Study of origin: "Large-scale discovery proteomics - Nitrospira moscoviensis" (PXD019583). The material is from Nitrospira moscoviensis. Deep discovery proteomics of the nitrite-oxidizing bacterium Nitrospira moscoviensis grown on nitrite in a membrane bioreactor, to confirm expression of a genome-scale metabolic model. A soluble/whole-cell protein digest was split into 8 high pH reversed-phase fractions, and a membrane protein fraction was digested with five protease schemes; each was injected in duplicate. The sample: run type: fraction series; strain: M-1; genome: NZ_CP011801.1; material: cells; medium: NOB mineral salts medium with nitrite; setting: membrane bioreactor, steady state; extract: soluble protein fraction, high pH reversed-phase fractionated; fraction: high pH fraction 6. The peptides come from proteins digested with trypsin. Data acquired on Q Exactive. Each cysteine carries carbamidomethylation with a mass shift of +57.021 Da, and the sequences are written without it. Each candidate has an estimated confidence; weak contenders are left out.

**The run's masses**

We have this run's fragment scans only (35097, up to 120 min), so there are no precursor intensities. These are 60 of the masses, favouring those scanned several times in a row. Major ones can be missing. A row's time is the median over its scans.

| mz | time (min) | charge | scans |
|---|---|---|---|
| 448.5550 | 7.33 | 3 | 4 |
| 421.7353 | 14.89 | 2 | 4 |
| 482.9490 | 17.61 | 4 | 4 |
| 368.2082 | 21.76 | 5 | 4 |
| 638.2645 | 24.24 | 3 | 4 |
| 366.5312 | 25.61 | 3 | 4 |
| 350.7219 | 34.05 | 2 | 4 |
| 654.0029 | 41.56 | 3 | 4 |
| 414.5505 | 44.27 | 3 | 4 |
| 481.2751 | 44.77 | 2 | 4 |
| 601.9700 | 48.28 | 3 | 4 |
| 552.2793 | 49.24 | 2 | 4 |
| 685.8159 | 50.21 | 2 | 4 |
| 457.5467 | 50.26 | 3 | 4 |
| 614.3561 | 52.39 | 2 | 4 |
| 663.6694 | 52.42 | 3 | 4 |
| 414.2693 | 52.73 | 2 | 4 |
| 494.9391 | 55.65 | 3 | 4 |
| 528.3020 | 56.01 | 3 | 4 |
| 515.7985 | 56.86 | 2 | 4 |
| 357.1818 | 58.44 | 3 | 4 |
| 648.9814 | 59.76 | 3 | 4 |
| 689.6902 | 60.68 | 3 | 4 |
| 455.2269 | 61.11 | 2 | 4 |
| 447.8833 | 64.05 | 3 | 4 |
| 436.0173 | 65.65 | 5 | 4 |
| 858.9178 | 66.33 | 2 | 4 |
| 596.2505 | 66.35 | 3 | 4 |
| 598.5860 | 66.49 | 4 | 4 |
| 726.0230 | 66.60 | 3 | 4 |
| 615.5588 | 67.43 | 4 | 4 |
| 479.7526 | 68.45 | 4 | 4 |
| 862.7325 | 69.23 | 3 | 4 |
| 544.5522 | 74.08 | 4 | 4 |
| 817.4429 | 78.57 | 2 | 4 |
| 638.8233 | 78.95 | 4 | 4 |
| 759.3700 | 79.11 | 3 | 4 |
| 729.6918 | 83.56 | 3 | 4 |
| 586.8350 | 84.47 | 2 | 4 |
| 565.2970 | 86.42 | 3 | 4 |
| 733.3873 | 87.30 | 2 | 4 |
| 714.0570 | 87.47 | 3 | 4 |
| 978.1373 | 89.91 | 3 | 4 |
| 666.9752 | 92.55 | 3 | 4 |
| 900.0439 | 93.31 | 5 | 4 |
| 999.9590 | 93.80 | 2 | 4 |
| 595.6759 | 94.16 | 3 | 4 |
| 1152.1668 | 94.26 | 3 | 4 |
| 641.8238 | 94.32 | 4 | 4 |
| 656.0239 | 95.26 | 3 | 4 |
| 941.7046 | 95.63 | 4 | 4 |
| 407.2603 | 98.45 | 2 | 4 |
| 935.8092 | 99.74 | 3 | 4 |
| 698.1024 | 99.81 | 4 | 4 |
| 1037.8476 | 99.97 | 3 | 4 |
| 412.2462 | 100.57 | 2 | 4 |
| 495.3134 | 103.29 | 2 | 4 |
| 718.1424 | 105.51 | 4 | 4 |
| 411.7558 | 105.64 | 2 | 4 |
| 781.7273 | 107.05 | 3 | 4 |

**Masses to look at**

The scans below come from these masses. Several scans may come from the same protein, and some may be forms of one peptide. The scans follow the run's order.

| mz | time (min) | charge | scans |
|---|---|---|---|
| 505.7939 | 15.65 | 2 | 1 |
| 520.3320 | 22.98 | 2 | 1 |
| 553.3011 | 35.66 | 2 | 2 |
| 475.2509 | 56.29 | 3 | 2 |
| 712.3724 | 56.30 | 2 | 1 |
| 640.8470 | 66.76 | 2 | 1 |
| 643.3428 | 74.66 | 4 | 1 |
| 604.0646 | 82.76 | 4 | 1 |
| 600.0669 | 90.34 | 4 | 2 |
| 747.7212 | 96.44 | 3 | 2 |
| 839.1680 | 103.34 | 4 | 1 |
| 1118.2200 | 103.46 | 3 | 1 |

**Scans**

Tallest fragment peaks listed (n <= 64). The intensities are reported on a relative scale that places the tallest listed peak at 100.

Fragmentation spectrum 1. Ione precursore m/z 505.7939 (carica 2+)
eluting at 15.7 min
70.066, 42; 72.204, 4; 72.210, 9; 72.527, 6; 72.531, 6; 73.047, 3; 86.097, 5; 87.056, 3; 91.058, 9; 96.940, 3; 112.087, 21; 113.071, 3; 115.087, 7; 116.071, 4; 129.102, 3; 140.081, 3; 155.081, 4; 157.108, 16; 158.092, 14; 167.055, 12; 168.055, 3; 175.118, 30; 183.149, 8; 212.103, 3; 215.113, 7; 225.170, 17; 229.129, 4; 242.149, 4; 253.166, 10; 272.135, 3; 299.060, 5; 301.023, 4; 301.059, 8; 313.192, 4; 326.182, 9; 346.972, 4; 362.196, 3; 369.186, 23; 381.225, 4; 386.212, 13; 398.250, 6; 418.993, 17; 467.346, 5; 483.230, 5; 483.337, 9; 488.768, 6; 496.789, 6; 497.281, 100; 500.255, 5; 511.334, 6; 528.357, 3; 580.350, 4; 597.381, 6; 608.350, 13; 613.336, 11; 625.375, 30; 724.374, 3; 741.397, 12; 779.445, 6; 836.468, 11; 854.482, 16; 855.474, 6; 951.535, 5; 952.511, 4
Rank 1: RLQINPGGR
ID confidence: 99%
Protein: Putative helicase (NITMOv2_3787, A0A0K2GGT4)
What each peak is: 70.066 -> Imm-P, 86.097 -> Imm-L/I, 87.056 -> Imm-N, 112.087 -> Imm-R-NH3, 155.081 -> internal PG, 157.108 -> y1-H2O, 158.092 -> y1-NH3, 175.118 -> y1, 212.103 -> internal NP, 215.113 -> y2-NH3, 242.149 -> internal LQ, 253.166 -> b2-NH3, 272.135 -> y3-NH3, 313.192 -> b5^2, 369.186 -> y4-NH3, 381.225 -> b3-NH3, 386.212 -> y4, 398.250 -> b3, 483.230 -> y5-NH3, 483.337 -> a4, 496.789 -> prec-H2O^2, 497.281 -> prec-NH3^2, 500.255 -> y5, 511.334 -> b4, 597.381 -> a5, 608.350 -> b5-NH3, 613.336 -> y6, 625.375 -> b5, 724.374 -> y7-NH3, 741.397 -> y7, 779.445 -> b7, 836.468 -> b8, 854.482 -> y8

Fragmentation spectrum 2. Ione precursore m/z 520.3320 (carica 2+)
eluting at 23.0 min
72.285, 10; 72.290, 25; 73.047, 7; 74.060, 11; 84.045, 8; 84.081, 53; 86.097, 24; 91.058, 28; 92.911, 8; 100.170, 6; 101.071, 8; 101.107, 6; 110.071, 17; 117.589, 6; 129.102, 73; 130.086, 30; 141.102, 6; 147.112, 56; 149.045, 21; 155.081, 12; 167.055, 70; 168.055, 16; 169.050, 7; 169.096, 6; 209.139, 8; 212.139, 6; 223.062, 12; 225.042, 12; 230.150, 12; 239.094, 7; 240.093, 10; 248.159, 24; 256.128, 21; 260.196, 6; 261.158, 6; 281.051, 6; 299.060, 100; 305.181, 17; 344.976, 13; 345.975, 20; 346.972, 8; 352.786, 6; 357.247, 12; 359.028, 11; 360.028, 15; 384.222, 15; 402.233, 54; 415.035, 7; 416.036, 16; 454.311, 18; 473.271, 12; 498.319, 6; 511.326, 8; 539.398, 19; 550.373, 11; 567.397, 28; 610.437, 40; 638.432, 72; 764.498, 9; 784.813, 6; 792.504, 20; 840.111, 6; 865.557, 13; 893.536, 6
Rank 1: RALIIAPGTK
ID confidence: 99%
Protein: Putative helicase (NITMOv2_3787, A0A0K2GGT4)
What each peak is: 74.060 -> Imm-T, 84.081 -> Imm-K-NH3, 86.097 -> Imm-L/I, 101.107 -> Imm-K, 129.102 -> y1-H2O, 130.086 -> y1-NH3, 147.112 -> y1, 230.150 -> y2-H2O, 248.159 -> y2, 256.128 -> internal PGT, 305.181 -> y3, 384.222 -> y4-H2O, 402.233 -> y4, 454.311 -> b4, 473.271 -> y5, 511.326 -> prec-H2O^2, 539.398 -> a5, 550.373 -> b5-NH3, 567.397 -> b5, 610.437 -> a6, 638.432 -> b6, 792.504 -> b8

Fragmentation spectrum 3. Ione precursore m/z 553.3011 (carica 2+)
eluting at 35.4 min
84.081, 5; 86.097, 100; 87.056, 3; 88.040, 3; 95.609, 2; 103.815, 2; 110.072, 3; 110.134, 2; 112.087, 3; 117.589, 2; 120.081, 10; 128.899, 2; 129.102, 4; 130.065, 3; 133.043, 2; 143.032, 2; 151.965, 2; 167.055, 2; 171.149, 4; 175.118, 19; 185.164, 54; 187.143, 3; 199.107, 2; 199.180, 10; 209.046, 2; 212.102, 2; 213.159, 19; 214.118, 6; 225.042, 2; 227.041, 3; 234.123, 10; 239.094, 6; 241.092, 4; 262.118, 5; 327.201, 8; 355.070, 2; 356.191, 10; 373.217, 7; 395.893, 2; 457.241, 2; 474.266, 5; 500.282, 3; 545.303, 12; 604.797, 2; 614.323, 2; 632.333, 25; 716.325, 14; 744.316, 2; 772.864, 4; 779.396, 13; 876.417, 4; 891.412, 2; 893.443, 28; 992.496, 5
Rank 1: IVNFSATPTR
ID confidence: 99%
Protein: Putative helicase (NITMOv2_3787, A0A0K2GGT4)
What each peak is: 86.097 -> Imm-L/I, 87.056 -> Imm-N, 112.087 -> Imm-R-NH3, 120.081 -> Imm-F, 175.118 -> y1, 185.164 -> a2, 199.107 -> internal TP, 213.159 -> b2, 214.118 -> internal VN, 234.123 -> internal NF-CO, 262.118 -> internal NF, 327.201 -> b3, 356.191 -> y3-NH3, 373.217 -> y3, 457.241 -> b4-NH3, 474.266 -> b4, 545.303 -> y5, 614.323 -> b6-H2O, 632.333 -> b6, 779.396 -> y7, 876.417 -> y8-NH3, 893.443 -> y8, 992.496 -> y9

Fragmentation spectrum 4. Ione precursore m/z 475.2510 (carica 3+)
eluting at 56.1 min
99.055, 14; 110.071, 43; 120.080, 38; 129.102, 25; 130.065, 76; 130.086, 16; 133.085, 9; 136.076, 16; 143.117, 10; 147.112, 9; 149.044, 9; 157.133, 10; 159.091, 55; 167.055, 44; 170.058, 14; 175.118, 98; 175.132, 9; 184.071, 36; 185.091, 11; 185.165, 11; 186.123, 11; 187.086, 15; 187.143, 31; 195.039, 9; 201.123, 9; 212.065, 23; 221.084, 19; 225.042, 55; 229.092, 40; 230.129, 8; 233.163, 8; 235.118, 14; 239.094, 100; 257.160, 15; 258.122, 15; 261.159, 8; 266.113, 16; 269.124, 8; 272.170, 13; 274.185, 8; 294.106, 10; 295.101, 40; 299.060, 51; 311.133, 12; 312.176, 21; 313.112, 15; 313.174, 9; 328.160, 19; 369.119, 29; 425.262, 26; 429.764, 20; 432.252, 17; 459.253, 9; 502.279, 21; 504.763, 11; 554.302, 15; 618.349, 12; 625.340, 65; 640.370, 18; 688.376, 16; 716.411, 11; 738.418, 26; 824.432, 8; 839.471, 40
Rank 1: NNVAWTIAELHR
ID confidence: 99%
Protein: Putative helicase (NITMOv2_3787, A0A0K2GGT4)
What each peak is: 110.071 -> Imm-H, 159.091 -> Imm-W, 175.118 -> y1, 212.065 -> b2-NH3, 229.092 -> b2, 311.133 -> b3-NH3, 312.176 -> y2, 313.174 -> y5^2, 328.160 -> b3, 425.262 -> y3, 504.763 -> y8-NH3^2, 554.302 -> y4, 625.340 -> y5, 738.418 -> y6, 839.471 -> y7

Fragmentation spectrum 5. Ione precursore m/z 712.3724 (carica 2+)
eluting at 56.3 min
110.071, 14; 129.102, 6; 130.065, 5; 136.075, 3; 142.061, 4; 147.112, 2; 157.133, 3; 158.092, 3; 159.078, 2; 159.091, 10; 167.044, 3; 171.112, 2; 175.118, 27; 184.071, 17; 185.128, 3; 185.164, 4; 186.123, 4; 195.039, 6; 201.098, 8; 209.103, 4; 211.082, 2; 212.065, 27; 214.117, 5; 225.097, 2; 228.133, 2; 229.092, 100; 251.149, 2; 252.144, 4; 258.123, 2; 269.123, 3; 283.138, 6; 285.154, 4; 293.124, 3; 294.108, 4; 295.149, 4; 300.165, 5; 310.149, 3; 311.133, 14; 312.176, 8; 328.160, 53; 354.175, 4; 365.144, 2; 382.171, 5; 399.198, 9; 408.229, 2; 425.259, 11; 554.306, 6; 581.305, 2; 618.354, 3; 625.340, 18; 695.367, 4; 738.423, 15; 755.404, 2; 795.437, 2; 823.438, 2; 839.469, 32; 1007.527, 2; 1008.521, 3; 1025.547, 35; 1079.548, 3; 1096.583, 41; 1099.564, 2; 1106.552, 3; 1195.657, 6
The same neutral mass as scan 4, at another charge and at about the same time. The peaks in common include scan 4's b3, y1, y2, y3, y4, y5, y6 and y7.
Rank 1: NNVAWTIAELHR
ID confidence: 99%
Protein: Putative helicase (NITMOv2_3787, A0A0K2GGT4)
What each peak is: 110.071 -> Imm-H, 157.133 -> internal IA-CO, 158.092 -> y1-NH3, 159.091 -> Imm-W, 171.112 -> internal VA, 175.118 -> y1, 185.128 -> internal IA, 186.123 -> internal NV-CO, 201.098 -> a2, 211.082 -> b2-H2O, 212.065 -> b2-NH3, 214.117 -> internal NV, 229.092 -> b2, 251.149 -> internal LH, 258.123 -> internal AW, 285.154 -> internal NVA, 295.149 -> y2-NH3, 300.165 -> a3, 310.149 -> b3-H2O, 311.133 -> b3-NH3, 312.176 -> y2, 328.160 -> b3, 382.171 -> b4-NH3, 399.198 -> b4, 408.229 -> y3-NH3, 425.259 -> y3, 554.306 -> y4, 625.340 -> y5, 738.423 -> y6, 839.469 -> y7, 1008.521 -> y8-NH3, 1025.547 -> y8, 1079.548 -> y9-NH3, 1096.583 -> y9, 1195.657 -> y10

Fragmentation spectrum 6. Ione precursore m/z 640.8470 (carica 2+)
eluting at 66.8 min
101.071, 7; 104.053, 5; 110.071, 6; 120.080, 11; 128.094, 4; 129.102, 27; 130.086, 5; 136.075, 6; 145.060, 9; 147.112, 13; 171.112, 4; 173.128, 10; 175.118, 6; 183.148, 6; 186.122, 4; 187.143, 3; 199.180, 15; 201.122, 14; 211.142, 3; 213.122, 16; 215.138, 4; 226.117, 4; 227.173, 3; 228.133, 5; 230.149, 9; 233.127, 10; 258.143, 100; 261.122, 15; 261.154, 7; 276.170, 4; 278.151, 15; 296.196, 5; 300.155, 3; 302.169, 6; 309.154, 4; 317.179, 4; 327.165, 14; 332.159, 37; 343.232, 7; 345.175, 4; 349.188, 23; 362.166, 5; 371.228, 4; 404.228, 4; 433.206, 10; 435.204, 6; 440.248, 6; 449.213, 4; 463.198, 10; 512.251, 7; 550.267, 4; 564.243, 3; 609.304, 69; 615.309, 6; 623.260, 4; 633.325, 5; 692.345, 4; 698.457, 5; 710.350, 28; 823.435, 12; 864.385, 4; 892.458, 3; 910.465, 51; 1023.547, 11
Rank 1: SGLISITPYAMK
ID confidence: 99%
Protein: Putative helicase (NITMOv2_3787, A0A0K2GGT4)
What each peak is: 104.053 -> Imm-M, 129.102 -> y1-H2O, 130.086 -> y1-NH3, 136.075 -> Imm-Y, 145.060 -> b2, 147.112 -> y1, 171.112 -> internal GL, 173.128 -> internal IS-CO, 187.143 -> internal IT-CO, 199.180 -> internal LI-CO, 201.122 -> internal IS, 215.138 -> internal IT, 227.173 -> internal LI, 230.149 -> a3, 258.143 -> b3, 261.122 -> y2-NH3, 278.151 -> y2, 302.169 -> internal SIT, 332.159 -> y3-NH3, 343.232 -> a4, 349.188 -> y3, 362.166 -> internal TPY, 371.228 -> b4, 433.206 -> internal TPYA, 440.248 -> b5-H2O, 463.198 -> internal PYAM, 512.251 -> y4, 609.304 -> y5, 692.345 -> y6-H2O, 710.350 -> y6, 823.435 -> y7, 892.458 -> y8-H2O, 910.465 -> y8, 1023.547 -> y9

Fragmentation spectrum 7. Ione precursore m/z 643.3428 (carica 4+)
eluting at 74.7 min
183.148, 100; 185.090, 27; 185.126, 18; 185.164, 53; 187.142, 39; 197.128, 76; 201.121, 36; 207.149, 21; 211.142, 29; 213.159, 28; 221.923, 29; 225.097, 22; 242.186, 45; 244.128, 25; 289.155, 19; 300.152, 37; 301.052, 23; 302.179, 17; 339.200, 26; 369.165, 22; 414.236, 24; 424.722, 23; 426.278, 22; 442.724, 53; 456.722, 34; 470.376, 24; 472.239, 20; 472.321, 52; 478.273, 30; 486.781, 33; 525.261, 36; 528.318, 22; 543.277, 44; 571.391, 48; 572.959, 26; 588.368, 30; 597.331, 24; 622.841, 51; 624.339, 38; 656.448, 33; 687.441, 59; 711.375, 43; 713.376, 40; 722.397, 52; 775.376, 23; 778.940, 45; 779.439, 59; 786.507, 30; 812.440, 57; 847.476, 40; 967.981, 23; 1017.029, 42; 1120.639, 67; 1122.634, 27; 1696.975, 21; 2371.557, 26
Rank 1: RGIVM[+15.9949]SDHTLGSIVDQSIAELRR selected as M+1
ID confidence: 90%
Protein: Putative helicase (NITMOv2_3787, A0A0K2GGT4)
What each peak is: 414.236 -> y7-NH3^2, 426.278 -> b4, 456.722 -> b8^2, 478.273 -> y8-NH3^2, 486.781 -> y8^2, 711.375 -> b7-CH4SO, 722.397 -> y13^2, 775.376 -> b7, 778.940 -> y14^2, 779.439 -> y14^2 isotope

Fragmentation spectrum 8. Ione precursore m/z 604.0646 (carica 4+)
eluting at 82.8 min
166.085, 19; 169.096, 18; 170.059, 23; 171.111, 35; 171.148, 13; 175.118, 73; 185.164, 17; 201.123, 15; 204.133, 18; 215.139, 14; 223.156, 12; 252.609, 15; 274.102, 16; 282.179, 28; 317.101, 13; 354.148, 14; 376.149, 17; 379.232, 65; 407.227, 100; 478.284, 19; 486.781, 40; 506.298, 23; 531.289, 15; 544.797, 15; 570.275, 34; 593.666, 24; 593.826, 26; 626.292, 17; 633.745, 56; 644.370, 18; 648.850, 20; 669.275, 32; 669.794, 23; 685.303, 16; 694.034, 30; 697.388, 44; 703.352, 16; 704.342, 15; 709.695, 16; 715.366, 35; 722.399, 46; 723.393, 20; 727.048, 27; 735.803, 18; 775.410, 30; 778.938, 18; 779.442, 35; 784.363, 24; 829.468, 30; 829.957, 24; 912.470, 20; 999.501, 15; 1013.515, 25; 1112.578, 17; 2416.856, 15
Rank 1: GIVM[+15.9949]SDHTLGSIVDQSIAELRR
ID confidence: 90%
Protein: Putative helicase (NITMOv2_3787, A0A0K2GGT4)
What each peak is: 171.111 -> b2, 175.118 -> y1, 379.232 -> y6^2, 486.781 -> y8^2, 593.826 -> y10^2, 715.366 -> y19^3, 722.399 -> y13^2, 778.938 -> y14^2, 829.468 -> y15^2

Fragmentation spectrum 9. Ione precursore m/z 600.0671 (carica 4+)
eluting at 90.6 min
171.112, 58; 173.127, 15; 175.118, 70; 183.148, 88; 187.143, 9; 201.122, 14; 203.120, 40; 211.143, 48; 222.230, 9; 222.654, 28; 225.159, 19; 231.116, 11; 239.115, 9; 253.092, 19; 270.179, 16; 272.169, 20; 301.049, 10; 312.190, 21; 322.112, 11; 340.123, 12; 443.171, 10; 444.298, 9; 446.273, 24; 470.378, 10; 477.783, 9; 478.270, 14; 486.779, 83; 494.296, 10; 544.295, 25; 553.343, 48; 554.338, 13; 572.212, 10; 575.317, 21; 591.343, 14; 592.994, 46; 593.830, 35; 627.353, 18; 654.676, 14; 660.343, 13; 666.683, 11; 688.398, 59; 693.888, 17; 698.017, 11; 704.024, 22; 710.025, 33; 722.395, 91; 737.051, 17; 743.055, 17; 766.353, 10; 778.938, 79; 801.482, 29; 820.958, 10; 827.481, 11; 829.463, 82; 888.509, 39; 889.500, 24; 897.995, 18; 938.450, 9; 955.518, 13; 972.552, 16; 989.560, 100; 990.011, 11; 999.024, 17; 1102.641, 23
Compared with scan 8, the neutral mass is about 15.99 Da lighter. The peaks in common include scan 8's b2, y1, y8^2, y10^2, y13^2, y14^2 and y15^2. Moved by the same mass, divided by the ion's charge: that scan's y19^3 to 710.025.
Rank 1: GIVMSDHTLGSIVDQSIAELRR
ID confidence: 99%
Protein: Putative helicase (NITMOv2_3787, A0A0K2GGT4)
What each peak is: 171.112 -> b2, 173.127 -> internal SI-CO, 175.118 -> y1, 201.122 -> internal SI, 203.120 -> internal VM-CO, 222.654 -> y3^2, 231.116 -> internal VM, 239.115 -> internal HT, 253.092 -> internal DH, 270.179 -> b3, 322.112 -> internal SDH-H2O, 340.123 -> internal SDH, 444.298 -> y3, 477.783 -> y8-H2O^2, 478.270 -> y8-NH3^2, 486.779 -> y8^2, 544.295 -> y9^2, 593.830 -> y10^2, 627.353 -> y5-NH3, 693.888 -> y12^2, 710.025 -> y19^3, 722.395 -> y13^2, 743.055 -> y20^3, 778.938 -> y14^2, 820.958 -> y15-NH3^2, 827.481 -> y7-NH3, 829.463 -> y15^2, 897.995 -> y16^2, 955.518 -> y17^2, 972.552 -> y8, 990.011 -> y18-H2O^2, 999.024 -> y18^2

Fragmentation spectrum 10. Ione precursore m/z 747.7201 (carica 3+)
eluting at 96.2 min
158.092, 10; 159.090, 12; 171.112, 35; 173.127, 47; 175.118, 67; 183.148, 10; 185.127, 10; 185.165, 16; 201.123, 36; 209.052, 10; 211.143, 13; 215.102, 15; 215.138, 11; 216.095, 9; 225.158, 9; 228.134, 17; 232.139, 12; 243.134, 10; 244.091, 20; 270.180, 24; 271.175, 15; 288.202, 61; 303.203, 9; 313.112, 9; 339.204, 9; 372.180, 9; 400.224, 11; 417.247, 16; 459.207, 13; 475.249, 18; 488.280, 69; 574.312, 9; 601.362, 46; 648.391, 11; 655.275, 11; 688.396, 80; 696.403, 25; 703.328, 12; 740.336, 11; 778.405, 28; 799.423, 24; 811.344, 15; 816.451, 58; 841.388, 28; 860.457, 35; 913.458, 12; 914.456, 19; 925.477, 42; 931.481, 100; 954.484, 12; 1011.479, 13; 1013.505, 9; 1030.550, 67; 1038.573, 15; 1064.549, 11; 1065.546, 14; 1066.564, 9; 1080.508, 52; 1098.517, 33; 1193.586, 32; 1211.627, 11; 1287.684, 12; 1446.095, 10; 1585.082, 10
Relative to scan 9, this peptide measures about 156.10 Da lighter. Recurring here: scan 9's b2, b3 and y1. Moved by the same mass: that scan's y3 to 288.202 (y2 here), y8 to 816.451 (y7 here).
Rank 1: GIVMSDHTLGSIVDQSIAELR
ID confidence: 99%
Protein: Putative helicase (NITMOv2_3787, A0A0K2GGT4)
What each peak is: 158.092 -> y1-NH3, 171.112 -> b2, 173.127 -> internal SI-CO, 175.118 -> y1, 185.127 -> internal IA, 201.123 -> internal SI, 215.102 -> internal VD, 215.138 -> internal TL, 216.095 -> internal QS, 243.134 -> internal EL, 244.091 -> internal DQ, 270.180 -> b3, 271.175 -> y2-NH3, 288.202 -> y2, 417.247 -> y3, 488.280 -> y4, 601.362 -> y5, 688.396 -> y6, 740.336 -> b7, 799.423 -> y7-NH3, 816.451 -> y7, 841.388 -> b8, 914.456 -> y8-NH3, 931.481 -> y8, 1011.479 -> b10, 1030.550 -> y9, 1080.508 -> b11-H2O, 1098.517 -> b11, 1193.586 -> b12-H2O, 1287.684 -> y12

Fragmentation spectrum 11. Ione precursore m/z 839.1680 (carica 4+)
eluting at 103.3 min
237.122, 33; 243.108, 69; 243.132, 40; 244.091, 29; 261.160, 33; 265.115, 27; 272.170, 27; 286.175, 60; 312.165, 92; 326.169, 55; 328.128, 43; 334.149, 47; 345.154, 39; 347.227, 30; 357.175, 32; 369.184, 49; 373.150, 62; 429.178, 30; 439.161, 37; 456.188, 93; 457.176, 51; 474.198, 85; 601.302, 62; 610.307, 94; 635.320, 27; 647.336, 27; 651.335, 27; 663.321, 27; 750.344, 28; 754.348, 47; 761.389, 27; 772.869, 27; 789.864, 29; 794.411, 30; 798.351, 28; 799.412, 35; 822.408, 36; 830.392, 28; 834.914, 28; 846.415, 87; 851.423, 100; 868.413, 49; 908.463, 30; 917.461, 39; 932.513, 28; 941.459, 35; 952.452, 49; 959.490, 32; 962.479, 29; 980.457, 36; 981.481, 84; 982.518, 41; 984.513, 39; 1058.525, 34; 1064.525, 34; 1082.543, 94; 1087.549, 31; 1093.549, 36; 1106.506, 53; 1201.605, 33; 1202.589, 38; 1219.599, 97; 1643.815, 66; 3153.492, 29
Rank 1: QNFTLDQLDQAHNALPDIVHTLEEQLGHGV selected as M+1
ID confidence: 85%
Protein: Putative helicase (NITMOv2_3787, A0A0K2GGT4)
What each peak is: 243.108 -> b2, 243.132 -> internal LE, 244.091 -> internal DQ, 312.165 -> y3, 326.169 -> internal LPD, 357.175 -> internal LDQ, 369.184 -> y4, 373.150 -> b3-NH3, 474.198 -> b4-NH3, 601.302 -> y11-H2O^2, 610.307 -> y11^2, 651.335 -> y12-NH3^2, 754.348 -> b13-H2O^2, 789.864 -> b14-H2O^2, 822.408 -> y15^2, 846.415 -> b15-H2O^2, 868.413 -> y8, 952.452 -> b17-H2O^2, 962.479 -> y18-H2O^2, 981.481 -> y9, 1058.525 -> b19-H2O^2, 1064.525 -> y10-H2O, 1082.543 -> y10, 1201.605 -> y11-H2O, 1202.589 -> y11-NH3, 1219.599 -> y11, 1643.815 -> y15

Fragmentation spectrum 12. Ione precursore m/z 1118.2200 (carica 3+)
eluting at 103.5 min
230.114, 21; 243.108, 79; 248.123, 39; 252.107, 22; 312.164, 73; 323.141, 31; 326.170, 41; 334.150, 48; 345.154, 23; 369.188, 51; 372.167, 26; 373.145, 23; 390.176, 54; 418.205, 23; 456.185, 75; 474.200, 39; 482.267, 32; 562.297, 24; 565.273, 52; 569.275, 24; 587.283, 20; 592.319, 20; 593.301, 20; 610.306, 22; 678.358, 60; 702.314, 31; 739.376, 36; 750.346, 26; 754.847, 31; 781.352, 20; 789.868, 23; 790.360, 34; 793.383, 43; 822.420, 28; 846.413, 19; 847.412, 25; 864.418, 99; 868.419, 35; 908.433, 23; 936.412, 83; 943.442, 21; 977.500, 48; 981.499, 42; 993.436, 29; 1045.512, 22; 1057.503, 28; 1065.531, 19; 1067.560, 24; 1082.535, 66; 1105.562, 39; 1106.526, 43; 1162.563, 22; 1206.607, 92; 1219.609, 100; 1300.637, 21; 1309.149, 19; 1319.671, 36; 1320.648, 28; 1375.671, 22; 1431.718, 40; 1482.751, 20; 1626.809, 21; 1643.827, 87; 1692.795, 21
Rank 1: QNFTLDQLDQAHNALPDIVHTLEEQLGHGV
ID confidence: 90%
Protein: Putative helicase (NITMOv2_3787, A0A0K2GGT4)
What each peak is: 243.108 -> b2, 252.107 -> internal HN, 312.164 -> y3, 326.170 -> internal LPD, 369.188 -> y4, 372.167 -> b3-H2O, 373.145 -> b3-NH3, 390.176 -> b3, 474.200 -> b4-NH3, 482.267 -> y5, 562.297 -> internal PDIVH, 587.283 -> b5-NH3, 593.301 -> y6-NH3, 610.306 -> y11^2, 702.314 -> b6-NH3, 739.376 -> y7, 754.847 -> b13-NH3^2, 789.868 -> b14-H2O^2, 790.360 -> b14-NH3^2, 822.420 -> y15^2, 846.413 -> b15-H2O^2, 868.419 -> y8, 943.442 -> b8-NH3, 981.499 -> y9, 1057.503 -> b9-H2O, 1065.531 -> y10-NH3, 1082.535 -> y10, 1219.609 -> y11, 1309.149 -> y24-NH3^2, 1431.718 -> y26^2, 1626.809 -> y15-NH3, 1643.827 -> y15, 1692.795 -> b15-NH3

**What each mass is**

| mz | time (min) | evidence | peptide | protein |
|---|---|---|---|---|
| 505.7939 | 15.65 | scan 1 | RLQINPGGR | Putative helicase (A0A0K2GGT4) |
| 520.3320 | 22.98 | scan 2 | RALIIAPGTK | Putative helicase (A0A0K2GGT4) |
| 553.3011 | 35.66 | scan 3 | IVNFSATPTR | Putative helicase (A0A0K2GGT4) |
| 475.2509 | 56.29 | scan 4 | NNVAWTIAELHR | Putative helicase (A0A0K2GGT4) |
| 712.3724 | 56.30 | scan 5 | NNVAWTIAELHR | Putative helicase (A0A0K2GGT4) |
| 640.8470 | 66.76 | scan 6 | SGLISITPYAMK | Putative helicase (A0A0K2GGT4) |
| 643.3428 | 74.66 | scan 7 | RGIVM[+15.9949]SDHTLGSIVDQSIAELRR selected as M+1 | Putative helicase (A0A0K2GGT4) |
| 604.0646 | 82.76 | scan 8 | GIVM[+15.9949]SDHTLGSIVDQSIAELRR | Putative helicase (A0A0K2GGT4) |
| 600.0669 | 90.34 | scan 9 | GIVMSDHTLGSIVDQSIAELRR | Putative helicase (A0A0K2GGT4) |
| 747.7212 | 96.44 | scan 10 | GIVMSDHTLGSIVDQSIAELR | Putative helicase (A0A0K2GGT4) |
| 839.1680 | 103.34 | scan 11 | QNFTLDQLDQAHNALPDIVHTLEEQLGHGV selected as M+1 | Putative helicase (A0A0K2GGT4) |
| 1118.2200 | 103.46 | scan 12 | QNFTLDQLDQAHNALPDIVHTLEEQLGHGV | Putative helicase (A0A0K2GGT4) |

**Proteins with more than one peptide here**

- Scans 1, 2, 3, 4, 5, 6, 7, 8, 9, 10, 11 and 12: 9 peptides of Putative helicase (NITMOv2_3787, A0A0K2GGT4). These scans cover residues 50-61, 64-73, 176-185, 253-275, 522-530, 539-550 and 564-593 of its 593 residues.